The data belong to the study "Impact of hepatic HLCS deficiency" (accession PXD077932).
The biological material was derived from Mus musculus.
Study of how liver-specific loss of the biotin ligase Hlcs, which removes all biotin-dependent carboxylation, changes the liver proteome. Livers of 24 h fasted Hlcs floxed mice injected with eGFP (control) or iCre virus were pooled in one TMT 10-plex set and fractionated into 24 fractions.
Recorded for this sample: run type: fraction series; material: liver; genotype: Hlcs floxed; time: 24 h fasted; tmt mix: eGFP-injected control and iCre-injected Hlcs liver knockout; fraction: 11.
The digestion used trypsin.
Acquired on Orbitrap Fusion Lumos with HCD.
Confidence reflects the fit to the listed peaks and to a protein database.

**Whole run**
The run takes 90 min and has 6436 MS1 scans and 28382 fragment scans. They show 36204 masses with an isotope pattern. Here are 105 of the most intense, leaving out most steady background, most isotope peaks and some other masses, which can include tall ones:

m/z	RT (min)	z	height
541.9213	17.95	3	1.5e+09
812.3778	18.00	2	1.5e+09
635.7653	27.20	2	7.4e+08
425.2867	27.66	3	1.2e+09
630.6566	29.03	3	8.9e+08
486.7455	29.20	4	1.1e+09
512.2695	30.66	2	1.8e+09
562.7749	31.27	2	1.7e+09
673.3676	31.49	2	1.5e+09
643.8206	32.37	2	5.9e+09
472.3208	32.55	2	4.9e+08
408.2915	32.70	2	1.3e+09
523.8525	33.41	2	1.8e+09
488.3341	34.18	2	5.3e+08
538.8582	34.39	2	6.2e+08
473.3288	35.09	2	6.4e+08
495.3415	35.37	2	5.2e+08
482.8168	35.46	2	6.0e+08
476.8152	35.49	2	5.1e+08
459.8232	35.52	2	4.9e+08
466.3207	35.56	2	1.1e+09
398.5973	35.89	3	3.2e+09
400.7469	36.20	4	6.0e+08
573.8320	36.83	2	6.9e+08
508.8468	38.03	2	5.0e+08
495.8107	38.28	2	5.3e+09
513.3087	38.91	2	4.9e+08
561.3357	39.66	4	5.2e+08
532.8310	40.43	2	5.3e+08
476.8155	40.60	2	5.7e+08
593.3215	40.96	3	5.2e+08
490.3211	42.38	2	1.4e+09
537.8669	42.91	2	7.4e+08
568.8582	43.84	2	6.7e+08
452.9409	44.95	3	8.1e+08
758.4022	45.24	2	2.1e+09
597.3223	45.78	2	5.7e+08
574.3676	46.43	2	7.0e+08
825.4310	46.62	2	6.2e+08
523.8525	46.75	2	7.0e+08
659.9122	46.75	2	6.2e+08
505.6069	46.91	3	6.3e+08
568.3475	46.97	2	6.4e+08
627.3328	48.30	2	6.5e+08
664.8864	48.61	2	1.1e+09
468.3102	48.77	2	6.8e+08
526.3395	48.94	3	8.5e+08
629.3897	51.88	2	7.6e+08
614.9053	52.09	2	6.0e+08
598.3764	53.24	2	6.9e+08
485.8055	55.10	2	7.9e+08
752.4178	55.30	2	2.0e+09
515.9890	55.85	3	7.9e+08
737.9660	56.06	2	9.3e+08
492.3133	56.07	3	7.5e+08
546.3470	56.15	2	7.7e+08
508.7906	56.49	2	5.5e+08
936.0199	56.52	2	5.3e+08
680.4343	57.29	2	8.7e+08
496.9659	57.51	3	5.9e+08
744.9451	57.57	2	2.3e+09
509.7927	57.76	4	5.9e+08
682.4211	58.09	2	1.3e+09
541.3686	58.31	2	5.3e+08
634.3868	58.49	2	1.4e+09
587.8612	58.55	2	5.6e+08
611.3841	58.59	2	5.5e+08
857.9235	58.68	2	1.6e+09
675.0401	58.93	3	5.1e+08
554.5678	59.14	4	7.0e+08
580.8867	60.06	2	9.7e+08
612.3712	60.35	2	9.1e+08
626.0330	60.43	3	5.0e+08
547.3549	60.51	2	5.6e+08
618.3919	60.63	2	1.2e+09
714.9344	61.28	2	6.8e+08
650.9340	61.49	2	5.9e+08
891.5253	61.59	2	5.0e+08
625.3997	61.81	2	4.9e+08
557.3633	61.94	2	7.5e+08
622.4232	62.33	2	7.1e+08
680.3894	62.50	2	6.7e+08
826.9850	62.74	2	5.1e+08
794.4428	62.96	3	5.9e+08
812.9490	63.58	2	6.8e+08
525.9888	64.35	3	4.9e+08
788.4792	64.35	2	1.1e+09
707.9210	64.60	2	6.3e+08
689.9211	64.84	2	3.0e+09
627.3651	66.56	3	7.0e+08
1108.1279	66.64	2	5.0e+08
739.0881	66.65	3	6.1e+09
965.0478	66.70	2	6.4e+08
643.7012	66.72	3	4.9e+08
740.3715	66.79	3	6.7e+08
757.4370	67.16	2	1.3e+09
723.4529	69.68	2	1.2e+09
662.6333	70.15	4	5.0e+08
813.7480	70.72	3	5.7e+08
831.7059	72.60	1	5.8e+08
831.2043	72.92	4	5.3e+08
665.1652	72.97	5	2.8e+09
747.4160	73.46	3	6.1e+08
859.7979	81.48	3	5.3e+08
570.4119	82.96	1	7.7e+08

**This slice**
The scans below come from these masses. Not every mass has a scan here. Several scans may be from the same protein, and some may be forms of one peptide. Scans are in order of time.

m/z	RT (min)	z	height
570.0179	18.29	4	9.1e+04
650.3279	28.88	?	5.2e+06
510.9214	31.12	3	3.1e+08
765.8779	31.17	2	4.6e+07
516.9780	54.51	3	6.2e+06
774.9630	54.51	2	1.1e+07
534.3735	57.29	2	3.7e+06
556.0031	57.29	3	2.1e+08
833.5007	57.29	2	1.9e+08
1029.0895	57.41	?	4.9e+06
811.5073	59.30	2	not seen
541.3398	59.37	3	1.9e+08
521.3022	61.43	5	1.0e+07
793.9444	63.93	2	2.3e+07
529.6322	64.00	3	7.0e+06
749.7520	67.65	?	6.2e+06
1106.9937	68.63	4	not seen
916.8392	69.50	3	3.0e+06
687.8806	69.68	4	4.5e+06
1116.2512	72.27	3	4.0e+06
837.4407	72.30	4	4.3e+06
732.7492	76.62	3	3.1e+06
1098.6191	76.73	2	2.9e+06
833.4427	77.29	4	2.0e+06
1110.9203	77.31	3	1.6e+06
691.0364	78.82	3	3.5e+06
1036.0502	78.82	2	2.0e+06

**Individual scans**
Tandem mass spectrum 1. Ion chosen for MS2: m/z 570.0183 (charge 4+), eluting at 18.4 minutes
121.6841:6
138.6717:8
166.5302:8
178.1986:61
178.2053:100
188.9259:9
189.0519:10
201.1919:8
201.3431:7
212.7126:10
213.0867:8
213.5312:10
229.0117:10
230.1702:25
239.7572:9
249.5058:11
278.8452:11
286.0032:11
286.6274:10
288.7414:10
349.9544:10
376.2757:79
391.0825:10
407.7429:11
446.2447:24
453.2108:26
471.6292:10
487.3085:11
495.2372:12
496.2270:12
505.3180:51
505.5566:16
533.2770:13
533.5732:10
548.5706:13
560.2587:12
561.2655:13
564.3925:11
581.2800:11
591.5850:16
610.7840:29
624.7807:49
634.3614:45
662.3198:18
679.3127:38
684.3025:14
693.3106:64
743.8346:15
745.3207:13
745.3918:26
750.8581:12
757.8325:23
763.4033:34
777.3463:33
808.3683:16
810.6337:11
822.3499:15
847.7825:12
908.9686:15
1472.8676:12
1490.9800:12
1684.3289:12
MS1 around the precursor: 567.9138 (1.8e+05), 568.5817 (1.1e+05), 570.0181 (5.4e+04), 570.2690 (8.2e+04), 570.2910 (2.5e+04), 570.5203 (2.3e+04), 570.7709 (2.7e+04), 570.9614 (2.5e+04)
Candidate: (+229.16)-SESEDGEREHEEEEK(+229.16) (confidence 99%)
Protein: Receptor-type tyrosine-protein phosphatase gamma (Ptprg, Q05909)
Ion assignments: 376.28 = y1+, 505.32 = y2+, 634.36 = y3+, 763.40 = y4+, 750.86 = y10++, 808.37 = y11++, 446.24 = b2+, 533.28 = b3+, 662.32 = b4+, 777.35 = b5+, 560.26 = b8++, 624.78 = b9++, 693.31 = b10++, 757.83 = b11++, 505.56 = b11+++, 822.35 = b12++, 548.57 = b12+++, 591.59 = b13+++, 487.31 = y2-H2O+, 745.39 = y4-H2O+, 684.30 = b10-H2O++, 230.17 = whole tag

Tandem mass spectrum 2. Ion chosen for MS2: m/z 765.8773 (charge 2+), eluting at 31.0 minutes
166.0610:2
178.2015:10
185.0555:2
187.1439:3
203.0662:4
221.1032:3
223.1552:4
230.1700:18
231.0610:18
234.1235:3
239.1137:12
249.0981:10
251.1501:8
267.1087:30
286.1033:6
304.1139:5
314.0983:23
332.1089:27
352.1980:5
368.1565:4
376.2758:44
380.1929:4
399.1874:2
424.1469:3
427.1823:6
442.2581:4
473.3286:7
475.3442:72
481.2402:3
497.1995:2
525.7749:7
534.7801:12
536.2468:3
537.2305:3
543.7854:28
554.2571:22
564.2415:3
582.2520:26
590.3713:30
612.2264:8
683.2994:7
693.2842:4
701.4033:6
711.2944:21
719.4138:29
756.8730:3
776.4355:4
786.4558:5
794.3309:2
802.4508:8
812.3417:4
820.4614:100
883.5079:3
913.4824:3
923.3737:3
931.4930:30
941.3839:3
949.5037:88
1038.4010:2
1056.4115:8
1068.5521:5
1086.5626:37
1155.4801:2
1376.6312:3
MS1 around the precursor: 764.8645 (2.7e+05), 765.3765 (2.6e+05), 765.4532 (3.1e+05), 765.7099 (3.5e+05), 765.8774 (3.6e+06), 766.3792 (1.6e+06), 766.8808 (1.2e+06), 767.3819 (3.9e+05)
Candidate: DDTLHETEDVK(+229.16) (confidence 99%)
Protein: Cytochrome b-c1 complex subunit 7 (Uqcrb, Q9D855)
Ion assignments: 376.28 = y1+, 475.34 = y2+, 590.37 = y3+, 719.41 = y4+, 820.46 = y5+, 949.50 = y6+, 1086.56 = y7+, 543.79 = y7++, 231.06 = b2+, 332.11 = b3+, 582.25 = b5+, 711.29 = b6+, 812.34 = b7+, 941.38 = b8+, 1056.41 = b9+, 1155.48 = b10+, 701.40 = y4-H2O+, 802.45 = y5-H2O+, 931.49 = y6-H2O+, 1068.55 = y7-H2O+, 534.78 = y7-H2O++, 314.10 = b3-H2O+, 427.18 = b4-H2O+, 564.24 = b5-H2O+, 693.28 = b6-H2O+, 794.33 = b7-H2O+, 923.37 = b8-H2O+, 1038.40 = b9-H2O+, 203.07 = a2+, 304.11 = a3+, 554.26 = a5+, 683.30 = a6+, 756.87 = precursor-H2O++, 223.16 = internal LH-CO, 239.11 = internal HE-CO, 249.10 = internal HE-H2O, 251.15 = internal LH, 267.11 = internal HE, 352.20 = internal TLH, 368.16 = internal HET, 380.19 = internal LHE, 481.24 = internal TLHE, 497.20 = internal HETE, 230.17 = whole tag

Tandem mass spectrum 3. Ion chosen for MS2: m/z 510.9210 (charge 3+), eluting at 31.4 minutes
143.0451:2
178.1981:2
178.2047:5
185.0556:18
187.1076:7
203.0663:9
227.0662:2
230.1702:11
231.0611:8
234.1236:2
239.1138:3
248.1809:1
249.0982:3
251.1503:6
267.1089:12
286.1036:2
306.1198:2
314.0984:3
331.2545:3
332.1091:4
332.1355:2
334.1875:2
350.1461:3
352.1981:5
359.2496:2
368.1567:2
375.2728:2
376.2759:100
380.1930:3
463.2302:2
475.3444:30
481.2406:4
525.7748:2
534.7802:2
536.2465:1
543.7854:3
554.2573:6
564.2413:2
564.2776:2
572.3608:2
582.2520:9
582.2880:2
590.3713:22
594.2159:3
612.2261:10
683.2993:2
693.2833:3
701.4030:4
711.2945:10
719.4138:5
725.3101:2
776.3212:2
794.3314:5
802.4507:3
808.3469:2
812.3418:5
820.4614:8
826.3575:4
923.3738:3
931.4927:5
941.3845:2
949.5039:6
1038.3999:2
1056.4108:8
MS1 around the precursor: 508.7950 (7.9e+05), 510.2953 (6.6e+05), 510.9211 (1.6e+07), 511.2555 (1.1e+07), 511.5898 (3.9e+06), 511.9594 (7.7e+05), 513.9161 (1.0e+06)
The same neutral mass as scan 2, at another charge and at about the same time. Recurring here: that scan's b9+, y1+, y2+, y3+, y4+, y5+, y6+ and y7++.
Candidate: DDTLHETEDVK(+229.16) (confidence 99%)
Protein: Cytochrome b-c1 complex subunit 7 (Uqcrb, Q9D855)
Ion assignments: 376.28 = y1+, 475.34 = y2+, 590.37 = y3+, 719.41 = y4+, 820.46 = y5+, 949.50 = y6+, 543.79 = y7++, 231.06 = b2+, 332.11 = b3+, 582.25 = b5+, 711.29 = b6+, 812.34 = b7+, 941.38 = b8+, 1056.41 = b9+, 359.25 = y1-NH3+, 572.36 = y3-H2O+, 701.40 = y4-H2O+, 802.45 = y5-H2O+, 931.49 = y6-H2O+, 534.78 = y7-H2O++, 314.10 = b3-H2O+, 564.24 = b5-H2O+, 693.28 = b6-H2O+, 794.33 = b7-H2O+, 923.37 = b8-H2O+, 1038.40 = b9-H2O+, 203.07 = a2+, 554.26 = a5+, 683.30 = a6+, 239.11 = internal HE-CO, 249.10 = internal HE-H2O, 251.15 = internal LH, 267.11 = internal HE, 334.19 = internal TLH-H2O, 350.15 = internal HET-H2O, 352.20 = internal TLH, 368.16 = internal HET, 380.19 = internal LHE, 481.24 = internal TLHE, 230.17 = whole tag

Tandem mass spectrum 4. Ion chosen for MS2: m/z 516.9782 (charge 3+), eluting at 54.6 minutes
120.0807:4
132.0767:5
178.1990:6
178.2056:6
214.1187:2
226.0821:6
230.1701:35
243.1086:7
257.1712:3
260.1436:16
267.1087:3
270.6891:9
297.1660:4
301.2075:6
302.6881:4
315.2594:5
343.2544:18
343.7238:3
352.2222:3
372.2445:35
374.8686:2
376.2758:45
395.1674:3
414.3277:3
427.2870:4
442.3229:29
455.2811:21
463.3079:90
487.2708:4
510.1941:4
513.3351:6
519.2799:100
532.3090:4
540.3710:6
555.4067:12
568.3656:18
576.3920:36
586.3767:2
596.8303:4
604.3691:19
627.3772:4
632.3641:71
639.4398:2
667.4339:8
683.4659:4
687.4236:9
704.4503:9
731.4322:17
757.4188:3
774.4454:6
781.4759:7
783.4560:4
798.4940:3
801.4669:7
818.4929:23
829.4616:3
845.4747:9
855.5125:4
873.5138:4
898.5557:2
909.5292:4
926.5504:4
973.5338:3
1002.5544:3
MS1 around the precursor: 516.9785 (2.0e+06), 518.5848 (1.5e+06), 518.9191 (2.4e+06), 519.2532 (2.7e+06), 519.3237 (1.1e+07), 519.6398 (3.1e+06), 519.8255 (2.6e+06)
Candidate: (+229.16)-AAM(+15.99)IVNQLSK(+229.16) (confidence 99%)
Protein: Junction plakoglobin (Jup, Q02257)
Ion assignments: 376.28 = y1+, 463.31 = y2+, 576.39 = y3+, 704.45 = y4+, 818.49 = y5+, 301.21 = b1+, 372.24 = b2+, 519.28 = b3+, 632.36 = b4+, 731.43 = b5+, 845.47 = b6+, 973.53 = b7+, 687.42 = y4-NH3+, 343.72 = y4-H2O++, 801.47 = y5-NH3+, 455.28 = b3-CH4SO+, 568.37 = b4-CH4SO+, 667.43 = b5-CH4SO+, 781.48 = b6-CH4SO+, 909.53 = b7-CH4SO+, 604.37 = a4+, 214.12 = internal VN, 243.11 = internal NQ, 230.17 = whole tag

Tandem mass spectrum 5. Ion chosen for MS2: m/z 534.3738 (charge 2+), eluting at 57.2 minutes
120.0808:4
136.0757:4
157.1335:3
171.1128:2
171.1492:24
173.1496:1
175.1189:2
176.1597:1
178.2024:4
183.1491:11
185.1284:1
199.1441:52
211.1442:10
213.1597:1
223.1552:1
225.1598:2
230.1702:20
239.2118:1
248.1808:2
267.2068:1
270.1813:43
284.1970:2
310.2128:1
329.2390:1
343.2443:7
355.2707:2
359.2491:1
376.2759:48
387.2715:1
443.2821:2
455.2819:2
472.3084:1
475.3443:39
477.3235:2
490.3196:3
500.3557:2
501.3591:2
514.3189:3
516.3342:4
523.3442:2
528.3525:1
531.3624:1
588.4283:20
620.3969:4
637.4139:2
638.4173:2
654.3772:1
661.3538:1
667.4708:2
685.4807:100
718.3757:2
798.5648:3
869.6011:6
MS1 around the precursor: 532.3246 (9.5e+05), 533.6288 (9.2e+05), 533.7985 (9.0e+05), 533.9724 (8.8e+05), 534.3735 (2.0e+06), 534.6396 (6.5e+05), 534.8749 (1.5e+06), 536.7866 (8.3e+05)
Candidate: VVALPLVK(+229.16) (confidence 99%)
Protein: Perilipin-5 (Plin5, Q8BVZ1)
Ion assignments: 376.28 = y1+, 475.34 = y2+, 588.43 = y3+, 685.48 = y4+, 343.24 = y4++, 798.56 = y5+, 869.60 = y6+, 199.14 = b2+, 270.18 = b3+, 359.25 = y1-NH3+, 667.47 = y4-H2O+, 171.15 = a2+, 157.13 = internal AL-CO, 171.11 = internal VA, 183.15 = internal LP-CO, 185.13 = internal AL, 211.14 = internal LP, 213.16 = internal LV, 284.20 = internal VAL, 310.21 = internal PLV, 230.17 = whole tag

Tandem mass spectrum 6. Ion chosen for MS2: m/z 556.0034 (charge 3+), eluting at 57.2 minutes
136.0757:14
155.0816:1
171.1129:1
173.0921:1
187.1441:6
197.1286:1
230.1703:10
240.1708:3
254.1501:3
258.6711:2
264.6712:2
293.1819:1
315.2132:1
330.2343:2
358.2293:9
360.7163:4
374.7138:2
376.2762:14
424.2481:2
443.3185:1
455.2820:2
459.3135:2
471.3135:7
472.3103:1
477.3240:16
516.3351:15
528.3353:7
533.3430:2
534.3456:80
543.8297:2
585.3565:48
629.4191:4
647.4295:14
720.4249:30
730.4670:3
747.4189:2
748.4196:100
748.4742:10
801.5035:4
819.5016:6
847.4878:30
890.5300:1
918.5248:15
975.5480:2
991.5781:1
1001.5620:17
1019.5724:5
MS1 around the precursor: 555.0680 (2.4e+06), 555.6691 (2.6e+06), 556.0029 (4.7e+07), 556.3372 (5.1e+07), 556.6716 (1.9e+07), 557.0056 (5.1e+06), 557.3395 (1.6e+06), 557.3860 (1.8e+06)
Candidate: (+229.16)-QLGGYVATIGTK(+229.16) (confidence 99%)
Protein: Regucalcin (Rgn, Q64374)
Ion assignments: 376.28 = y1+, 477.32 = y2+, 534.35 = y3+, 647.43 = y4+, 748.47 = y5+, 358.23 = b1+, 471.31 = b2+, 528.34 = b3+, 585.36 = b4+, 748.42 = b5+, 847.49 = b6+, 918.52 = b7+, 1019.57 = b8+, 459.31 = y2-H2O+, 516.34 = y3-H2O+, 258.67 = y3-H2O++, 629.42 = y4-H2O+, 315.21 = y4-H2O++, 730.47 = y5-H2O+, 801.50 = y6-H2O+, 1001.56 = b8-H2O+, 330.23 = a1+, 443.32 = a2+, 720.42 = a5+, 890.53 = a7+, 991.58 = a8+, 155.08 = internal AT-H2O, 171.11 = internal LG, 173.09 = internal AT, 136.08 = Y immonium, 230.17 = whole tag

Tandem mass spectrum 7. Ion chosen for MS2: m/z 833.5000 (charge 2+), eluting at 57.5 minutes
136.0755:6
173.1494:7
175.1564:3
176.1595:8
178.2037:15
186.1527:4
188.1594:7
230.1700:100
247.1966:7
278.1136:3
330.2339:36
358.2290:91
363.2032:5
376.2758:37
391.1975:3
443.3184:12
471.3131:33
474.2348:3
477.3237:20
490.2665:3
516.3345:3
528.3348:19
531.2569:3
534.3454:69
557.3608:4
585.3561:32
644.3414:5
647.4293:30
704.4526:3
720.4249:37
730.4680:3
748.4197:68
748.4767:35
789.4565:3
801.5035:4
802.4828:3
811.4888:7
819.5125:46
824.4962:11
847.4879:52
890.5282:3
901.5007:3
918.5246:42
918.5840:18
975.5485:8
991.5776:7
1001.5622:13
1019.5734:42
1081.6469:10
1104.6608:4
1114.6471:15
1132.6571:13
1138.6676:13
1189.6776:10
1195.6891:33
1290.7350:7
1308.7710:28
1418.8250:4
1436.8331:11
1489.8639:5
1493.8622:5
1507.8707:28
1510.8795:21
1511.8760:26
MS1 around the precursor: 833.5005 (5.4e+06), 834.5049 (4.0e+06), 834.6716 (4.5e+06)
The same neutral mass as scan 6, at another charge and at about the same time. The peaks in common include that scan's b6+, b7+, b8+, y1+, y2+, y3+, y4+ and y5+.
Candidate: (+229.16)-QLGGYVATIGTK(+229.16) (confidence 99%)
Protein: Regucalcin (Rgn, Q64374)
Ion assignments: 376.28 = y1+, 477.32 = y2+, 534.35 = y3+, 647.43 = y4+, 748.48 = y5+, 819.51 = y6+, 918.58 = y7+, 1081.65 = y8+, 1138.67 = y9+, 1195.69 = y10+, 1308.77 = y11+, 358.23 = b1+, 471.31 = b2+, 528.33 = b3+, 585.36 = b4+, 748.42 = b5+, 847.49 = b6+, 918.52 = b7+, 1019.57 = b8+, 1132.66 = b9+, 1189.68 = b10+, 1290.74 = b11+, 516.33 = y3-H2O+, 730.47 = y5-H2O+, 801.50 = y6-H2O+, 802.48 = y6-NH3+, 901.50 = b7-NH3+, 1001.56 = b8-H2O+, 1114.65 = b9-H2O+, 330.23 = a1+, 443.32 = a2+, 557.36 = a4+, 720.42 = a5+, 890.53 = a7+, 991.58 = a8+, 1104.66 = a9+, 824.50 = precursor-H2O++, 278.11 = internal GGY, 391.20 = internal LGGY, 136.08 = Y immonium, 230.17 = whole tag

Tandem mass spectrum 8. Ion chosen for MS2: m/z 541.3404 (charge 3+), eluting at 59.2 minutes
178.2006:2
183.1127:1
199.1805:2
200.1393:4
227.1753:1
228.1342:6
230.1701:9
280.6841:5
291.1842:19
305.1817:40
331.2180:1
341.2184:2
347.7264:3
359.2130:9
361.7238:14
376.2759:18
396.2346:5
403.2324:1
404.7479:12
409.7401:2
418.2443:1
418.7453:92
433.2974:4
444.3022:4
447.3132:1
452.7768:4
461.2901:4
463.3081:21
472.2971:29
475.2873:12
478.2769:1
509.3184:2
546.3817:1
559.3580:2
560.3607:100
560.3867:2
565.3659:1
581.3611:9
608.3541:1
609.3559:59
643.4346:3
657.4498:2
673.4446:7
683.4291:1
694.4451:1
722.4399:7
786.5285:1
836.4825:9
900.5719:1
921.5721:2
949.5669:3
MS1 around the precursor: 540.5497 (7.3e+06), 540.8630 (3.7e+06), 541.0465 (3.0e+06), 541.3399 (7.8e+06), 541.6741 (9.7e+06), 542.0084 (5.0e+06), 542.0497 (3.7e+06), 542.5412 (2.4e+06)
Candidate: (+229.16)-ELHINLIPSK(+229.16) (confidence 99%)
Protein: Heat shock protein HSP 90-alpha (Hsp90aa1, P07901)
Ion assignments: 376.28 = y1+, 463.31 = y2+, 560.36 = y3+, 280.68 = y3++, 673.44 = y4+, 786.53 = y5+, 900.57 = y6+, 359.21 = b1+, 472.30 = b2+, 609.36 = b3+, 305.18 = b3++, 722.44 = b4+, 361.72 = b4++, 836.48 = b5+, 418.75 = b5++, 949.57 = b6+, 475.29 = b6++, 409.74 = b5-H2O++, 331.22 = a1+, 444.30 = a2+, 581.36 = a3+, 694.45 = a4+, 921.57 = a6+, 199.18 = internal LI-CO, 200.14 = internal IN-CO, 227.18 = internal LI, 228.13 = internal IN, 341.22 = internal INL, 478.28 = internal LHIN, 230.17 = whole tag

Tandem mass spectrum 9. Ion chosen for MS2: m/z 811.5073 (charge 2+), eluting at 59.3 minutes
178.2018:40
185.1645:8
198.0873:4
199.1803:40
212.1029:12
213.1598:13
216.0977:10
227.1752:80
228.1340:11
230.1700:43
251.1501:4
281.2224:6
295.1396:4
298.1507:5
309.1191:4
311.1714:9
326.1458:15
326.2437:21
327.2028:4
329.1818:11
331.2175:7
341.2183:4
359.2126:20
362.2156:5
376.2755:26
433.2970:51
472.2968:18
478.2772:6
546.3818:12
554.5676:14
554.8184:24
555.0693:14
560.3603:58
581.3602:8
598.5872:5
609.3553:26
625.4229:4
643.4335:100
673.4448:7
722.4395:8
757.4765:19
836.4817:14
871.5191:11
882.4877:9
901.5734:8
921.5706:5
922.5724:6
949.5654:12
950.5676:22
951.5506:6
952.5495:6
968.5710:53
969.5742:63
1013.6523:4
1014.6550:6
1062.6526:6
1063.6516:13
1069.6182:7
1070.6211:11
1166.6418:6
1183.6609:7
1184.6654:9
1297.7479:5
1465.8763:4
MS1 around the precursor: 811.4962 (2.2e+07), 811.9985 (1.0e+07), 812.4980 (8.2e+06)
Same neutral mass as scan 8, in a different charge state and at about the same time. Recurring here: scan 8's b2+, b3+, b4+, b5+, b6+, y1+, y3+ and y4+.
Candidate: (+229.16)-ELHINLIPSK(+229.16) (confidence 99%)
Protein: Heat shock protein HSP 90-alpha (Hsp90aa1, P07901)
Ion assignments: 376.28 = y1+, 560.36 = y3+, 673.44 = y4+, 1013.65 = y7+, 359.21 = b1+, 472.30 = b2+, 609.36 = b3+, 722.44 = b4+, 836.48 = b5+, 949.57 = b6+, 1062.65 = b7+, 331.22 = a1+, 581.36 = a3+, 921.57 = a6+, 230.17 = whole tag

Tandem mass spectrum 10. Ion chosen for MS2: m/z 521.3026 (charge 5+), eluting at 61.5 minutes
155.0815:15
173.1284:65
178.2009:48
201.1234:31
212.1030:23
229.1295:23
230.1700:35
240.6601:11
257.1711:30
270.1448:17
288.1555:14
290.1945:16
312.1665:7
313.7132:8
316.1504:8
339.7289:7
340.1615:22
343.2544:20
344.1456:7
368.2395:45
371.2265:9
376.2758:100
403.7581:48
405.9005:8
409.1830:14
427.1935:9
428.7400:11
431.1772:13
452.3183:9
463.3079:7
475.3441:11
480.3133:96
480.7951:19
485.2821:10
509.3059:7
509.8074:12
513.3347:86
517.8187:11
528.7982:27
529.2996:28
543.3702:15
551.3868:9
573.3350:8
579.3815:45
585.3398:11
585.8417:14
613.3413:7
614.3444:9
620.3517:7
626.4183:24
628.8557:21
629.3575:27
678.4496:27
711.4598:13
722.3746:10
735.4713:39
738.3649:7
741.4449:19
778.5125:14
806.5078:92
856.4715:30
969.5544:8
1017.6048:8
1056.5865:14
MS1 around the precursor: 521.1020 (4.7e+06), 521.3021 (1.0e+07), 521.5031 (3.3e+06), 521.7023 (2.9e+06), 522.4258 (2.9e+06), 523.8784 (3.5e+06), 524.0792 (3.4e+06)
Candidate: (+229.16)-LHVVGAPGGQSLSLSLDDLHK(+229.16) as its M+1 isotope (confidence 99%)
Protein: Sulfite oxidase, mitochondrial (Suox, Q8R086)
Ion assignments: 376.28 = y1+, 513.33 = y2+, 257.17 = y2++, 626.42 = y3+, 313.71 = y3++, 741.44 = y4+, 371.23 = y4++, 856.47 = y5+, 428.74 = y5++, 969.55 = y6+, 485.28 = y6++, 1056.59 = y7+, 528.80 = y7++, 585.34 = y8++, 628.86 = y9++, 343.25 = b1+, 480.31 = b2+, 240.66 = b2++, 579.38 = b3+, 290.19 = b3++, 678.45 = b4+, 339.73 = b4++, 735.47 = b5+, 368.24 = b5++, 806.51 = b6+, 403.76 = b6++, 480.80 = b8++, 1017.60 = b9+, 509.31 = b9++, 573.34 = b10++, 452.32 = a2+, 551.39 = a3+, 778.51 = a6+, 155.08 = internal PG, 173.13 = internal SL-CO, 201.12 = internal SL, 212.10 = internal PGG, 270.14 = internal SLS-H2O, 288.16 = internal SLS, 316.15 = internal SLD, 340.16 = internal PGGQ, 344.15 = internal LDD, 427.19 = internal PGGQS, 431.18 = internal SLDD, 230.17 = whole tag, 509.81 = b9++ iso1, 529.30 = y7++ iso1, 585.84 = y8++ iso1, 629.36 = y9++ iso1

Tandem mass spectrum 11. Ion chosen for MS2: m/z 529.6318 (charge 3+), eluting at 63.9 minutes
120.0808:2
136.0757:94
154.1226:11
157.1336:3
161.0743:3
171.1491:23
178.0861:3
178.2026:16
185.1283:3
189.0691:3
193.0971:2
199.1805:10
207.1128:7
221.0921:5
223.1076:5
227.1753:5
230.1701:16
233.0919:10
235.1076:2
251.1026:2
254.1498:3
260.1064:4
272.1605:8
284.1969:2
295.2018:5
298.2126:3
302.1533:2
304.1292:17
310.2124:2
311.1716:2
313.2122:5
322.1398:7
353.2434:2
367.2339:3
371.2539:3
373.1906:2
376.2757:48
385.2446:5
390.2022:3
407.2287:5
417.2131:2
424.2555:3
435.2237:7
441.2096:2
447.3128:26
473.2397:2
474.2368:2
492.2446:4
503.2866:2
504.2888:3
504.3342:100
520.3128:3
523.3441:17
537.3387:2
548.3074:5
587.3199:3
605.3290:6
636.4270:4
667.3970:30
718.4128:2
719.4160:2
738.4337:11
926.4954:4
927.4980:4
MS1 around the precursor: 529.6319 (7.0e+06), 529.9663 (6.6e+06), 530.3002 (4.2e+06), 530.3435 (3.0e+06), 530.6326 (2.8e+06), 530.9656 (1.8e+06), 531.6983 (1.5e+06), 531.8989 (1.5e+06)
Candidate: YSALIIGMAYGAK(+229.16) (confidence 99%)
Protein: ATP synthase F(0) complex subunit e, mitochondrial (Atp5me, Q06185)
Ion assignments: 376.28 = y1+, 447.31 = y2+, 504.33 = y3+, 667.40 = y4+, 738.43 = y5+, 926.50 = y7+, 251.10 = b2+, 322.14 = b3+, 435.22 = b4+, 548.31 = b5+, 718.41 = b7+, 233.09 = b2-H2O+, 304.13 = b3-H2O+, 417.21 = b4-H2O+, 223.11 = a2+, 407.23 = a4+, 520.31 = a5+, 157.13 = internal AL-CO, 161.07 = internal GM-CO, 185.13 = internal AL, 189.07 = internal GM, 193.10 = internal YG-CO, 199.18 = internal LI-CO, 207.11 = internal AY-CO, 221.09 = internal YG, 227.18 = internal LI, 235.11 = internal AY, 254.15 = internal SAL-H2O, 260.11 = internal GMA, 272.16 = internal SAL, 284.20 = internal IIG, 298.21 = internal ALI, 302.15 = internal IGM, 373.19 = internal IGMA, 385.24 = internal SALI, 136.08 = Y immonium, 230.17 = whole tag, 927.50 = y7+ iso1

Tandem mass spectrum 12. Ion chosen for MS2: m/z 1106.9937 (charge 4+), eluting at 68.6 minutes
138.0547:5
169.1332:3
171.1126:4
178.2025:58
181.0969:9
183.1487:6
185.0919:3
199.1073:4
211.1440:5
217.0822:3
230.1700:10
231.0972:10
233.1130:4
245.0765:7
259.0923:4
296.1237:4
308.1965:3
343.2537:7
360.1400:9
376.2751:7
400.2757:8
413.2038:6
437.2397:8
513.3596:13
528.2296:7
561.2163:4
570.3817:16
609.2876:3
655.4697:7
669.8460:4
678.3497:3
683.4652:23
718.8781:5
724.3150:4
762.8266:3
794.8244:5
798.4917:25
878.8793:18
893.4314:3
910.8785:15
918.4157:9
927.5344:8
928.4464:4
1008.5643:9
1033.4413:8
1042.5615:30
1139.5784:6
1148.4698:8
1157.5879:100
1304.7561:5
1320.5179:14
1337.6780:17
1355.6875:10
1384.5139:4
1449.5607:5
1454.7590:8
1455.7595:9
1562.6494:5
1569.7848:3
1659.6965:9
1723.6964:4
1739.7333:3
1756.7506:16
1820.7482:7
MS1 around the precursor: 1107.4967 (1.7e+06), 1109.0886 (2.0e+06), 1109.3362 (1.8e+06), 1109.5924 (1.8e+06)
Candidate: (+229.16)-LGLGIDEDDPTVDDTSAAVTEEMPPLEGDDDTSRM(+15.99)EEVD as its M+1 isotope (confidence 90%)
Protein: Heat shock protein HSP 90-alpha (Hsp90aa1, P07901)
Ion assignments: 233.11 = y2+, 1384.51 = y12+, 1723.70 = y15+, 1820.75 = y16+, 910.88 = y16++, 343.25 = b1+, 400.28 = b2+, 513.36 = b3+, 570.38 = b4+, 683.47 = b5+, 798.49 = b6+, 927.53 = b7+, 1042.56 = b8+, 1157.59 = b9+, 1355.69 = b11+, 1454.76 = b12+, 1569.78 = b13+, 918.42 = y8-CH4SO+, 1033.44 = y9-CH4SO+, 1148.47 = y10-CH4SO+, 1320.52 = y12-CH4SO+, 1449.56 = y13-CH4SO+, 1562.65 = y14-CH4SO+, 1659.70 = y15-CH4SO+, 1756.75 = y16-CH4SO+, 878.88 = y16-CH4SO++, 1139.58 = b9-H2O+, 1337.68 = b11-H2O+, 655.47 = a5+, 171.11 = internal GL, 181.10 = internal PT-H2O, 183.15 = internal PL-CO, 199.11 = internal PT, 211.14 = internal PL, 217.08 = internal DT, 231.10 = internal TE, 245.08 = internal DE, 259.09 = internal EE, 308.20 = internal PPL, 360.14 = internal TEE, 413.20 = internal DPTV, 437.24 = internal PPLE, 528.23 = internal PTVDD, 609.29 = internal PPLEGD, 230.17 = whole tag, 1455.76 = b12+ iso1

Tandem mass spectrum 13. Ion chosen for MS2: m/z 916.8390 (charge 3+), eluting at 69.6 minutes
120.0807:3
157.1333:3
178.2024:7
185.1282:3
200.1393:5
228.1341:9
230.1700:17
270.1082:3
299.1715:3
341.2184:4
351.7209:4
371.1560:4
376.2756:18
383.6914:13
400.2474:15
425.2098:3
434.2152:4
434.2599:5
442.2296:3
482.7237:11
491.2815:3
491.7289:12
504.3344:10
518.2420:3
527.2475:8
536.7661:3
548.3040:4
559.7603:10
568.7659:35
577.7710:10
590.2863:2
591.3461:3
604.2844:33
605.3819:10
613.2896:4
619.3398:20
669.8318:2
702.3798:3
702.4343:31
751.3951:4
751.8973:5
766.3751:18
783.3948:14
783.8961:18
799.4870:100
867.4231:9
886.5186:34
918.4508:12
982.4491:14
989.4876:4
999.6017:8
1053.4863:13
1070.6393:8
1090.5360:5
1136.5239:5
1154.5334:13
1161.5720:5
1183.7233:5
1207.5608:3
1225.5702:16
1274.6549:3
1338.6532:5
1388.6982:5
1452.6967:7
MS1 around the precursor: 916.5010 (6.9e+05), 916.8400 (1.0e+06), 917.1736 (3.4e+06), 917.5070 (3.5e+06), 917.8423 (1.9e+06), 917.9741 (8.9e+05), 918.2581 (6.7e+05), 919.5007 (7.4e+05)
Candidate: (+229.16)-GFGGAM(+15.99)TDATALNILALSPPTQK(+229.16) (confidence 99%)
Protein: Lysosomal acid glucosylceramidase (Gba1, P17439)
Ion assignments: 376.28 = y1+, 504.33 = y2+, 605.38 = y3+, 702.43 = y4+, 351.72 = y4++, 799.49 = y5+, 400.25 = y5++, 886.52 = y6+, 999.60 = y7+, 1070.64 = y8+, 1183.72 = y9+, 434.26 = b2+, 491.28 = b3+, 548.30 = b4+, 619.34 = b5+, 766.38 = b6+, 867.42 = b7+, 982.45 = b8+, 1053.49 = b9+, 1154.53 = b10+, 1225.57 = b11+, 1338.65 = b12+, 1452.70 = b13+, 702.38 = b6-CH4SO+, 918.45 = b8-CH4SO+, 989.49 = b9-CH4SO+, 1090.54 = b10-CH4SO+, 1136.52 = b10-H2O+, 1161.57 = b11-CH4SO+, 1207.56 = b11-H2O+, 1274.65 = b12-CH4SO+, 1388.70 = b13-CH4SO+, 591.35 = a5+, 157.13 = internal AL-CO, 185.13 = internal AL, 200.14 = internal LN-CO, 228.13 = internal LN, 299.17 = internal ALN, 341.22 = internal LNI, 120.08 = F immonium, 230.17 = whole tag

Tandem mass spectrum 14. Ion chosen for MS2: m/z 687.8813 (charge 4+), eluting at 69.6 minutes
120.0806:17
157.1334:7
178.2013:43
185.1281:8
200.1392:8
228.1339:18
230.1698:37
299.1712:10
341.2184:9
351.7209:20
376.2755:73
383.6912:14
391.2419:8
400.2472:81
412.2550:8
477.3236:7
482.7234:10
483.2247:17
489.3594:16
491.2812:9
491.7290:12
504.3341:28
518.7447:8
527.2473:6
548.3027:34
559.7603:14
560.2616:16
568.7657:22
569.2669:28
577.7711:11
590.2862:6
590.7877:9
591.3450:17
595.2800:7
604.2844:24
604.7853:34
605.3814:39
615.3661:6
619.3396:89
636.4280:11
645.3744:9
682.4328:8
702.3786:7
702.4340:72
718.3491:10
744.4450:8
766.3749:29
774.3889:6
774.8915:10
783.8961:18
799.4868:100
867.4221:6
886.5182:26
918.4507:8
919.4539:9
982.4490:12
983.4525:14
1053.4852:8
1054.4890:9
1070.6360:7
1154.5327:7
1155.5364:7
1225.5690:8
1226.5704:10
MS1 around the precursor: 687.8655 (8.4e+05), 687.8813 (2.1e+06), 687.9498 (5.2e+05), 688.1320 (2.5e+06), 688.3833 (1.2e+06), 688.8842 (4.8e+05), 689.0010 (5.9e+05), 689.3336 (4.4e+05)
The same neutral mass as scan 13, in a different charge state and at about the same time. The peaks in common include that scan's y2+, y3+, y4+, y4++, y5+, y5++, y6+ and y8+.
Candidate: (+229.16)-GFGGAM(+15.99)TDATALNILALSPPTQK(+229.16) (confidence 99%)
Protein: Lysosomal acid glucosylceramidase (Gba1, P17439)
Ion assignments: 376.28 = y1+, 504.33 = y2+, 605.38 = y3+, 702.43 = y4+, 351.72 = y4++, 799.49 = y5+, 400.25 = y5++, 886.52 = y6+, 1070.64 = y8+, 491.28 = b3+, 548.30 = b4+, 619.34 = b5+, 766.37 = b6+, 867.42 = b7+, 982.45 = b8+, 1053.49 = b9+, 1154.53 = b10+, 1225.57 = b11+, 391.24 = y5-H2O++, 702.38 = b6-CH4SO+, 918.45 = b8-CH4SO+, 591.35 = a5+, 157.13 = internal AL-CO, 185.13 = internal AL, 200.14 = internal LN-CO, 228.13 = internal LN, 299.17 = internal ALN, 341.22 = internal LNI, 412.26 = internal ALNI, 120.08 = F immonium, 230.17 = whole tag, 983.45 = b8+ iso1, 1054.49 = b9+ iso1, 1155.54 = b10+ iso1, 1226.57 = b11+ iso1

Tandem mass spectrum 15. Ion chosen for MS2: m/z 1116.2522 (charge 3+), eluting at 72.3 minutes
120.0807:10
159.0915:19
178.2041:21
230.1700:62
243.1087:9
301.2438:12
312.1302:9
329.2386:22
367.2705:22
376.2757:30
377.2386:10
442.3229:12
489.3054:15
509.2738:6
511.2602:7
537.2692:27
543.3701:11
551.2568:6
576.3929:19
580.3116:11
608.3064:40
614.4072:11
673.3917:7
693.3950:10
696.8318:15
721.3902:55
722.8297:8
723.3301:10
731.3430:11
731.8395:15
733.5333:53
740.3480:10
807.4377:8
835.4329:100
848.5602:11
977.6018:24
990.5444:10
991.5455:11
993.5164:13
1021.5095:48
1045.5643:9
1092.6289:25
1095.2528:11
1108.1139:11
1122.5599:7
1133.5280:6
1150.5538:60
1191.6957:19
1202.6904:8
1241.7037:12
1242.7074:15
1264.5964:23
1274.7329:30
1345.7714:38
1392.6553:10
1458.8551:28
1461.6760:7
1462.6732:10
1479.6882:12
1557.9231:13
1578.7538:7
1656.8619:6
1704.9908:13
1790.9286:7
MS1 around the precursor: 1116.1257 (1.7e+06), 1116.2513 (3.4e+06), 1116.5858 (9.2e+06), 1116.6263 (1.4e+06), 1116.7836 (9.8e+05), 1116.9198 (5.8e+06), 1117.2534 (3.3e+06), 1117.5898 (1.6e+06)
Candidate: (+229.16)-FC(+57.02)ALNWENQSVFVLAM(+15.99)VDEDK(+229.16)K(+229.16) (confidence 99%)
Protein: Regucalcin (Rgn, Q64374)
Ion assignments: 376.28 = y1+, 733.53 = y2+, 367.27 = y2++, 848.56 = y3+, 977.60 = y4+, 489.31 = y4++, 1092.63 = y5+, 1191.70 = y6+, 377.24 = b1+, 537.27 = b2+, 608.31 = b3+, 721.39 = b4+, 835.43 = b5+, 1021.51 = b6+, 1150.55 = b7+, 1264.60 = b8+, 1392.66 = b9+, 1479.69 = b10+, 1578.75 = b11+, 1274.73 = y7-CH4SO+, 1345.77 = y8-CH4SO+, 1458.86 = y9-CH4SO+, 1557.92 = y10-CH4SO+, 1704.99 = y11-CH4SO+, 1133.53 = b7-NH3+, 1461.68 = b10-H2O+, 1462.67 = b10-NH3+, 509.27 = a2+, 580.31 = a3+, 693.40 = a4+, 807.44 = a5+, 993.52 = a6+, 1122.56 = a7+, 243.11 = internal NQ, 120.08 = F immonium, 159.09 = W immonium, 230.17 = whole tag

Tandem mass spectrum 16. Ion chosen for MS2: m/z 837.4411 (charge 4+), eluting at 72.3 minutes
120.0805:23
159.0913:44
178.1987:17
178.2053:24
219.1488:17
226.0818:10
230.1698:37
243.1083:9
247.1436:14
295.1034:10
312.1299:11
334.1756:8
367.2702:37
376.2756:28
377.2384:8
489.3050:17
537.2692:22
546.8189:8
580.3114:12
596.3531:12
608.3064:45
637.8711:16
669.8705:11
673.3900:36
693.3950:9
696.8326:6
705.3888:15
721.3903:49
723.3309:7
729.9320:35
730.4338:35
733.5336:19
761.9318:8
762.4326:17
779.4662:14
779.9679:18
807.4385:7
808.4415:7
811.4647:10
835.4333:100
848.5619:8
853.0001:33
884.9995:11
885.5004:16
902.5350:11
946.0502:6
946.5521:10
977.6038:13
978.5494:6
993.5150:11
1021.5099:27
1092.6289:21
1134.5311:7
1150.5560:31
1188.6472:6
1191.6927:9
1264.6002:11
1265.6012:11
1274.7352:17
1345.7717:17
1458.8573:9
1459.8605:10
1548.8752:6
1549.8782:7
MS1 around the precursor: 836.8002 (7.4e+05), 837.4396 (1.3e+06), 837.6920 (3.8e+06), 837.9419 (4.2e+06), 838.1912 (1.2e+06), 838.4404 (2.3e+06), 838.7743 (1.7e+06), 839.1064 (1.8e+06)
The same neutral mass as scan 15, in a different charge state and at about the same time. Recurring here: scan 15's y1+, y2+, y2++, y3+, y4+, y4++, y5+ and y6+.
Candidate: (+229.16)-FC(+57.02)ALNWENQSVFVLAM(+15.99)VDEDK(+229.16)K(+229.16) (confidence 99%)
Protein: Regucalcin (Rgn, Q64374)
Ion assignments: 376.28 = y1+, 733.53 = y2+, 367.27 = y2++, 848.56 = y3+, 977.60 = y4+, 489.31 = y4++, 1092.63 = y5+, 546.82 = y5++, 1191.69 = y6+, 596.35 = y6++, 669.87 = y7++, 705.39 = y8++, 761.93 = y9++, 811.46 = y10++, 885.00 = y11++, 377.24 = b1+, 537.27 = b2+, 608.31 = b3+, 721.39 = b4+, 835.43 = b5+, 1021.51 = b6+, 1150.56 = b7+, 1264.60 = b8+, 1274.74 = y7-CH4SO+, 637.87 = y7-CH4SO++, 1345.77 = y8-CH4SO+, 673.39 = y8-CH4SO++, 1458.86 = y9-CH4SO+, 729.93 = y9-CH4SO++, 779.47 = y10-CH4SO++, 853.00 = y11-CH4SO++, 580.31 = a3+, 693.40 = a4+, 807.44 = a5+, 993.52 = a6+, 219.15 = internal VF-CO, 243.11 = internal NQ, 247.14 = internal VF, 334.18 = internal SVF, 120.08 = F immonium, 159.09 = W immonium, 230.17 = whole tag, 730.43 = y9-CH4SO++ iso1, 779.97 = y10-CH4SO++ iso1, 808.44 = a5+ iso1, 885.50 = y11++ iso1, 1265.60 = b8+ iso1, 1459.86 = y9-CH4SO+ iso1

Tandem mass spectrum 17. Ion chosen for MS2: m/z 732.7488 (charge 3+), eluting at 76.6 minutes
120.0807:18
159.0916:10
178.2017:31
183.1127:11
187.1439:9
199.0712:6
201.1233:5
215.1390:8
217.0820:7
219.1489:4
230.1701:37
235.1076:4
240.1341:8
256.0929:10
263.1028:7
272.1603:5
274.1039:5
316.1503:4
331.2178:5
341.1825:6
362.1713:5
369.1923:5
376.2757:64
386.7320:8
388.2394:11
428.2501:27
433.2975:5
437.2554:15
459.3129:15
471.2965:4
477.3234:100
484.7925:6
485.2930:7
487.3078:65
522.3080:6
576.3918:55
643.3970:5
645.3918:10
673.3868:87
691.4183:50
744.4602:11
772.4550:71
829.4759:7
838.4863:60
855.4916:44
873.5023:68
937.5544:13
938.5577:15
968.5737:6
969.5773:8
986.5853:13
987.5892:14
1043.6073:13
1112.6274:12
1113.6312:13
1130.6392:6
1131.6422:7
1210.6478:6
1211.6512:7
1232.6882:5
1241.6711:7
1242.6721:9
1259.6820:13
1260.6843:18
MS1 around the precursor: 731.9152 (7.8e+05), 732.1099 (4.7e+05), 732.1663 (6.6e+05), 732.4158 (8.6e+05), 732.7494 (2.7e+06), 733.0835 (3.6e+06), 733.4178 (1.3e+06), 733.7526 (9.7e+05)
Candidate: (+229.16)-TGVWVTLGSEVFDVTK(+229.16) (confidence 99%)
Protein: Sulfite oxidase, mitochondrial (Suox, Q8R086)
Ion assignments: 376.28 = y1+, 477.32 = y2+, 576.39 = y3+, 691.42 = y4+, 838.49 = y5+, 937.55 = y6+, 1210.65 = y9+, 331.22 = b1+, 388.24 = b2+, 487.31 = b3+, 673.39 = b4+, 772.46 = b5+, 873.50 = b6+, 986.59 = b7+, 1043.61 = b8+, 1130.64 = b9+, 1259.68 = b10+, 855.49 = b6-H2O+, 968.57 = b7-H2O+, 1112.63 = b9-H2O+, 1241.67 = b10-H2O+, 459.31 = a3+, 645.39 = a4+, 744.46 = a5+, 183.11 = internal VT-H2O, 187.14 = internal TL-CO, 199.07 = internal SE-H2O, 201.12 = internal VT, 215.14 = internal TL, 217.08 = internal SE, 235.11 = internal FD-CO, 256.09 = internal GSE-H2O, 263.10 = internal FD, 272.16 = internal TLG, 274.10 = internal GSE, 316.15 = internal SEV, 362.17 = internal VFD, 120.08 = F immonium, 159.09 = W immonium, 230.17 = whole tag, 938.56 = y6+ iso1, 987.59 = b7+ iso1, 1113.63 = b9-H2O+ iso1, 1131.64 = b9+ iso1, 1211.65 = y9+ iso1, 1242.67 = b10-H2O+ iso1, 1260.68 = b10+ iso1

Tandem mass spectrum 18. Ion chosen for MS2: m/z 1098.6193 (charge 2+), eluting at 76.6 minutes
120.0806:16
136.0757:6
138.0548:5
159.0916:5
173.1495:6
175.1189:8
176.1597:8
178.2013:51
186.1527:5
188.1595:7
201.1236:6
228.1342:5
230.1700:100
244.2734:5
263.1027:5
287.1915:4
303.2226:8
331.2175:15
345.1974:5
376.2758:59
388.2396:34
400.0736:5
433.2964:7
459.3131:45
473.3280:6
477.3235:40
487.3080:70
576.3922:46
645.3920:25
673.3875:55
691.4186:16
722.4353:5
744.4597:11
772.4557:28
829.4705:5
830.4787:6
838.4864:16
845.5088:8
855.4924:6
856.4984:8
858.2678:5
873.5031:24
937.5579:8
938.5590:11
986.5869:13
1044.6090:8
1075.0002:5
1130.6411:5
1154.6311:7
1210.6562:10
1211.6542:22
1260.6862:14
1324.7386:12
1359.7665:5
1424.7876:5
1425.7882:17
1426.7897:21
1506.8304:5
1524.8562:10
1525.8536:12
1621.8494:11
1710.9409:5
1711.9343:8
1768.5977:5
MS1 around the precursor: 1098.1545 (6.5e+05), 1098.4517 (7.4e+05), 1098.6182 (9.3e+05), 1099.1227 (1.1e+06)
The same neutral mass as scan 17, in a different charge state and at about the same time. Shared peaks include that scan's b9+, y1+, y2+, y3+, y4+, y5+, y6+ and y9+.
Candidate: (+229.16)-TGVWVTLGSEVFDVTK(+229.16) (confidence 99%)
Protein: Sulfite oxidase, mitochondrial (Suox, Q8R086)
Ion assignments: 376.28 = y1+, 477.32 = y2+, 576.39 = y3+, 691.42 = y4+, 838.49 = y5+, 937.56 = y6+, 1210.66 = y9+, 1424.79 = y11+, 331.22 = b1+, 388.24 = b2+, 487.31 = b3+, 673.39 = b4+, 772.46 = b5+, 873.50 = b6+, 986.59 = b7+, 1130.64 = b9+, 1506.83 = y12-NH3+, 855.49 = b6-H2O+, 303.22 = a1+, 459.31 = a3+, 645.39 = a4+, 744.46 = a5+, 845.51 = a6+, 201.12 = internal VT, 263.10 = internal FD, 120.08 = F immonium, 159.09 = W immonium, 230.17 = whole tag

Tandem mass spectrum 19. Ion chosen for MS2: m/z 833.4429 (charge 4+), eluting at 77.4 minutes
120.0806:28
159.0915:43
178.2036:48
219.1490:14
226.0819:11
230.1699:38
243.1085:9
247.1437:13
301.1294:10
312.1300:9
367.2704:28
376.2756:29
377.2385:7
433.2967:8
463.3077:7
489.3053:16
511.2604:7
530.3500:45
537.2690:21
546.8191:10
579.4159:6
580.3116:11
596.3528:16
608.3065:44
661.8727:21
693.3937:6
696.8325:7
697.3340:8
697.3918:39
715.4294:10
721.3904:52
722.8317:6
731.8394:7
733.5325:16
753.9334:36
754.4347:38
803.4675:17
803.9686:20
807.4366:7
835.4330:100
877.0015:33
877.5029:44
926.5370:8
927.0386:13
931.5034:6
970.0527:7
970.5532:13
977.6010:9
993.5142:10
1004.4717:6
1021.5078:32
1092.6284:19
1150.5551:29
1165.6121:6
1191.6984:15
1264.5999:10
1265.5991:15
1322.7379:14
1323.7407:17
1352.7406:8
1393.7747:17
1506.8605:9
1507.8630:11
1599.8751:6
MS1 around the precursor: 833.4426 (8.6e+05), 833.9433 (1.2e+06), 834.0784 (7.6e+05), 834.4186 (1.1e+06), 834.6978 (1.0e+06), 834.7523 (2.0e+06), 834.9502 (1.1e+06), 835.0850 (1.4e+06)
Compared with scan 15, the neutral mass is about 15.99 Da lighter. Recurring here: that scan's b8+, y1+, y2+, y2++, y4+, y4++, y5+ and y6+.
Candidate: (+229.16)-FC(+57.02)ALNWENQSVFVLAMVDEDK(+229.16)K(+229.16) (confidence 99%)
Protein: Regucalcin (Rgn, Q64374)
Ion assignments: 376.28 = y1+, 733.53 = y2+, 367.27 = y2++, 977.60 = y4+, 489.31 = y4++, 1092.63 = y5+, 546.82 = y5++, 1191.70 = y6+, 596.35 = y6++, 1322.74 = y7+, 661.87 = y7++, 1393.77 = y8+, 697.39 = y8++, 1506.86 = y9+, 753.93 = y9++, 803.47 = y10++, 877.00 = y11++, 926.54 = y12++, 970.05 = y13++, 377.24 = b1+, 537.27 = b2+, 608.31 = b3+, 721.39 = b4+, 835.43 = b5+, 1021.51 = b6+, 1150.56 = b7+, 1264.60 = b8+, 580.31 = a3+, 693.39 = a4+, 807.44 = a5+, 993.51 = a6+, 219.15 = internal VF-CO, 243.11 = internal NQ, 247.14 = internal VF, 301.13 = internal NW, 120.08 = F immonium, 159.09 = W immonium, 230.17 = whole tag, 754.43 = y9++ iso1, 803.97 = y10++ iso1, 877.50 = y11++ iso1, 927.04 = y12++ iso1, 970.55 = y13++ iso1, 1265.60 = b8+ iso1, 1323.74 = y7+ iso1, 1507.86 = y9+ iso1

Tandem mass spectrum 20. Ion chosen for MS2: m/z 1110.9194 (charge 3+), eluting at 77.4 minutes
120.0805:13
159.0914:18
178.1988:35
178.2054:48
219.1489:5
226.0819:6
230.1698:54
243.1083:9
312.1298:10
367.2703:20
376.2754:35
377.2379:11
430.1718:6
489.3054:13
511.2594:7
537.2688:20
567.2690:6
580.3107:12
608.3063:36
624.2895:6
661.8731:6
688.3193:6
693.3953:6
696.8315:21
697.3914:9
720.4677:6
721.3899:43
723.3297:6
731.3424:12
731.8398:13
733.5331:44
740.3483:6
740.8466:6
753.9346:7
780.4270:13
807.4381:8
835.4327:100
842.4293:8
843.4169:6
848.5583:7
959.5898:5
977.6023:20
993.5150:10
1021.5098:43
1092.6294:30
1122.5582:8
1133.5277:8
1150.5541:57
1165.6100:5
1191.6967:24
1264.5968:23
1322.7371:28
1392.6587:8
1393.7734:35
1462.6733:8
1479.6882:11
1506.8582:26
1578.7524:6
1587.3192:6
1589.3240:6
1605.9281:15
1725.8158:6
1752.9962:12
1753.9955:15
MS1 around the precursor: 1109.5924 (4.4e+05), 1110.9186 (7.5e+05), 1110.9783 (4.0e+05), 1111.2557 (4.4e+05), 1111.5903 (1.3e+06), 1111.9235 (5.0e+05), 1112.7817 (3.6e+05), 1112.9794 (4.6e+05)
The same neutral mass as scan 19, in a different charge state and at about the same time. Shared peaks include scan 19's y5+, y6+, y7+, y7++, y8+, y8++, y9+ and y9++.
Candidate: (+229.16)-FC(+57.02)ALNWENQSVFVLAMVDEDK(+229.16)K(+229.16) (confidence 99%)
Protein: Regucalcin (Rgn, Q64374)
Ion assignments: 376.28 = y1+, 733.53 = y2+, 367.27 = y2++, 848.56 = y3+, 977.60 = y4+, 489.31 = y4++, 1092.63 = y5+, 1191.70 = y6+, 1322.74 = y7+, 661.87 = y7++, 1393.77 = y8+, 697.39 = y8++, 1506.86 = y9+, 753.93 = y9++, 1605.93 = y10+, 1753.00 = y11+, 377.24 = b1+, 537.27 = b2+, 608.31 = b3+, 721.39 = b4+, 835.43 = b5+, 1021.51 = b6+, 1150.55 = b7+, 1264.60 = b8+, 1392.66 = b9+, 1479.69 = b10+, 1578.75 = b11+, 1725.82 = b12+, 959.59 = y4-H2O+, 1133.53 = b7-NH3+, 1462.67 = b10-NH3+, 580.31 = a3+, 693.40 = a4+, 807.44 = a5+, 993.52 = a6+, 1122.56 = a7+, 243.11 = internal NQ, 430.17 = internal NWE, 120.08 = F immonium, 159.09 = W immonium, 230.17 = whole tag, 1754.00 = y11+ iso1

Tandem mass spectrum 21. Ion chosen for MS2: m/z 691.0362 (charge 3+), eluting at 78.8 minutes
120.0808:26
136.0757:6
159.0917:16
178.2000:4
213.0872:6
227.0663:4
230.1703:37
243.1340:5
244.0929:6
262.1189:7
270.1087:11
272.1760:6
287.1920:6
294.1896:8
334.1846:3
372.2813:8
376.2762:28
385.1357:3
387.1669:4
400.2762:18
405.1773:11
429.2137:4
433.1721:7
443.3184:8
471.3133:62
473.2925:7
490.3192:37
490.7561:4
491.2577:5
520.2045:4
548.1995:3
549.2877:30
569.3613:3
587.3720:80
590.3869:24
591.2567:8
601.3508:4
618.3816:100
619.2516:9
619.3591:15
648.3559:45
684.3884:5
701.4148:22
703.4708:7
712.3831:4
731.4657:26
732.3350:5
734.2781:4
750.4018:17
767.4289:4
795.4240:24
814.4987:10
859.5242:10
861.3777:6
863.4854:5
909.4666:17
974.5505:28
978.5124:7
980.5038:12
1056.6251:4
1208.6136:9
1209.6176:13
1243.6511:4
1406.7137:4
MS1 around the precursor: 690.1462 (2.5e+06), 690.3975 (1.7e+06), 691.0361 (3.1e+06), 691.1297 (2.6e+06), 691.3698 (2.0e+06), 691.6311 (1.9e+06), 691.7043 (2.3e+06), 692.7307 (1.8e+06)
Candidate: (+229.16)-GFDVFNALDLMENK(+229.16) (confidence 99%)
Protein: Glycylpeptide N-tetradecanoyltransferase 1 (Nmt1, O70310) (or a close relative)
Ion assignments: 376.28 = y1+, 490.32 = y2+, 619.36 = y3+, 750.40 = y4+, 863.49 = y5+, 978.51 = y6+, 712.38 = y10++, 287.19 = b1+, 549.29 = b3+, 648.36 = b4+, 795.42 = b5+, 909.47 = b6+, 980.50 = b7+, 1208.61 = b9+, 473.29 = y2-NH3+, 601.35 = y3-H2O+, 1406.71 = y10-NH3+, 767.43 = a5+, 120.08 = F immonium, 230.17 = whole tag, 1209.62 = b9+ iso1
Likely interfering peptide: (+229.16)-GLAFIQDPDGYWIEILNPNK(+229.16), 4+, precursor 691.13. Ions: 400.28 = b2+, 471.31 = b3+, 587.37 = y3+, 618.38 = b4+, 701.41 = y4+, 731.47 = b5+, 814.50 = y5+, 859.52 = b6+, 974.55 = b7+, 1056.63 = y7+, 1243.65 = b10+

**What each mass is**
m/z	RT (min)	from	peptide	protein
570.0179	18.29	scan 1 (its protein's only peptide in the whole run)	(+229.16)-SESEDGEREHEEEEK(+229.16)	Ptprg (rests on one peptide)
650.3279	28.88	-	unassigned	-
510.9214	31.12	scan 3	DDTLHETEDVK(+229.16)	Uqcrb
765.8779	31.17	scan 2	DDTLHETEDVK(+229.16)	Uqcrb
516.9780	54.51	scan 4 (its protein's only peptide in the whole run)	(+229.16)-AAM(+15.99)IVNQLSK(+229.16)	Jup (rests on one peptide)
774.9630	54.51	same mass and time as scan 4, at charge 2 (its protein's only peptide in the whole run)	(+229.16)-AAM(+15.99)IVNQLSK(+229.16)	Jup (rests on one peptide)
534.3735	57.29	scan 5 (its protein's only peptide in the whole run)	VVALPLVK(+229.16)	Plin5 (rests on one peptide)
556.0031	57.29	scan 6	(+229.16)-QLGGYVATIGTK(+229.16)	Rgn
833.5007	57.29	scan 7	(+229.16)-QLGGYVATIGTK(+229.16)	Rgn
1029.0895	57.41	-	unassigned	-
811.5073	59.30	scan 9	(+229.16)-ELHINLIPSK(+229.16)	Hsp90aa1
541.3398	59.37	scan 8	(+229.16)-ELHINLIPSK(+229.16)	Hsp90aa1
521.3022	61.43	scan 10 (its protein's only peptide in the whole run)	(+229.16)-LHVVGAPGGQSLSLSLDDLHK(+229.16) as its M+1 isotope	Suox (rests on one peptide)
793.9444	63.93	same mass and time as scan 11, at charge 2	YSALIIGMAYGAK(+229.16)	Atp5me
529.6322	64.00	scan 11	YSALIIGMAYGAK(+229.16)	Atp5me
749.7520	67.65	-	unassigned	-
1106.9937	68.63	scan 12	(+229.16)-LGLGIDEDDPTVDDTSAAVTEEMPPLEGDDDTSRM(+15.99)EEVD as its M+1 isotope	Hsp90aa1
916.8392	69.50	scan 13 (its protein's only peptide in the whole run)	(+229.16)-GFGGAM(+15.99)TDATALNILALSPPTQK(+229.16)	Gba1 (rests on one peptide)
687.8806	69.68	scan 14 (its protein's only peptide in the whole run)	(+229.16)-GFGGAM(+15.99)TDATALNILALSPPTQK(+229.16)	Gba1 (rests on one peptide)
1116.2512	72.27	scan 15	(+229.16)-FC(+57.02)ALNWENQSVFVLAM(+15.99)VDEDK(+229.16)K(+229.16)	Rgn
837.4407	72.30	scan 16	(+229.16)-FC(+57.02)ALNWENQSVFVLAM(+15.99)VDEDK(+229.16)K(+229.16)	Rgn
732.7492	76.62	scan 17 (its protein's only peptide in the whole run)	(+229.16)-TGVWVTLGSEVFDVTK(+229.16)	Suox (rests on one peptide)
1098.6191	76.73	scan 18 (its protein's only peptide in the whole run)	(+229.16)-TGVWVTLGSEVFDVTK(+229.16)	Suox (rests on one peptide)
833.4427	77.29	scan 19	(+229.16)-FC(+57.02)ALNWENQSVFVLAMVDEDK(+229.16)K(+229.16)	Rgn
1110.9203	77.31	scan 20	(+229.16)-FC(+57.02)ALNWENQSVFVLAMVDEDK(+229.16)K(+229.16)	Rgn
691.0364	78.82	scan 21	(+229.16)-GFDVFNALDLMENK(+229.16)	Nmt1 (or a close relative)
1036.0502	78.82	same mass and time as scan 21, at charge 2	(+229.16)-GFDVFNALDLMENK(+229.16)	Nmt1 (or a close relative)

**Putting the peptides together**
- Scans 6, 7, 15, 16, 19 and 20: 2 peptides of Regucalcin (Rgn, Q64374). These scans cover residues 65-98 of its 299 residues.
- Scans 8, 9 and 12: 2 peptides of Heat shock protein HSP 90-alpha (Hsp90aa1, P07901). These scans cover residues 75-84 and 695-733 of its 733 residues.
- Scans 10, 17 and 18: 2 peptides of Sulfite oxidase, mitochondrial (Suox, Q8R086). These scans cover residues 99-114 and 233-253 of its 546 residues.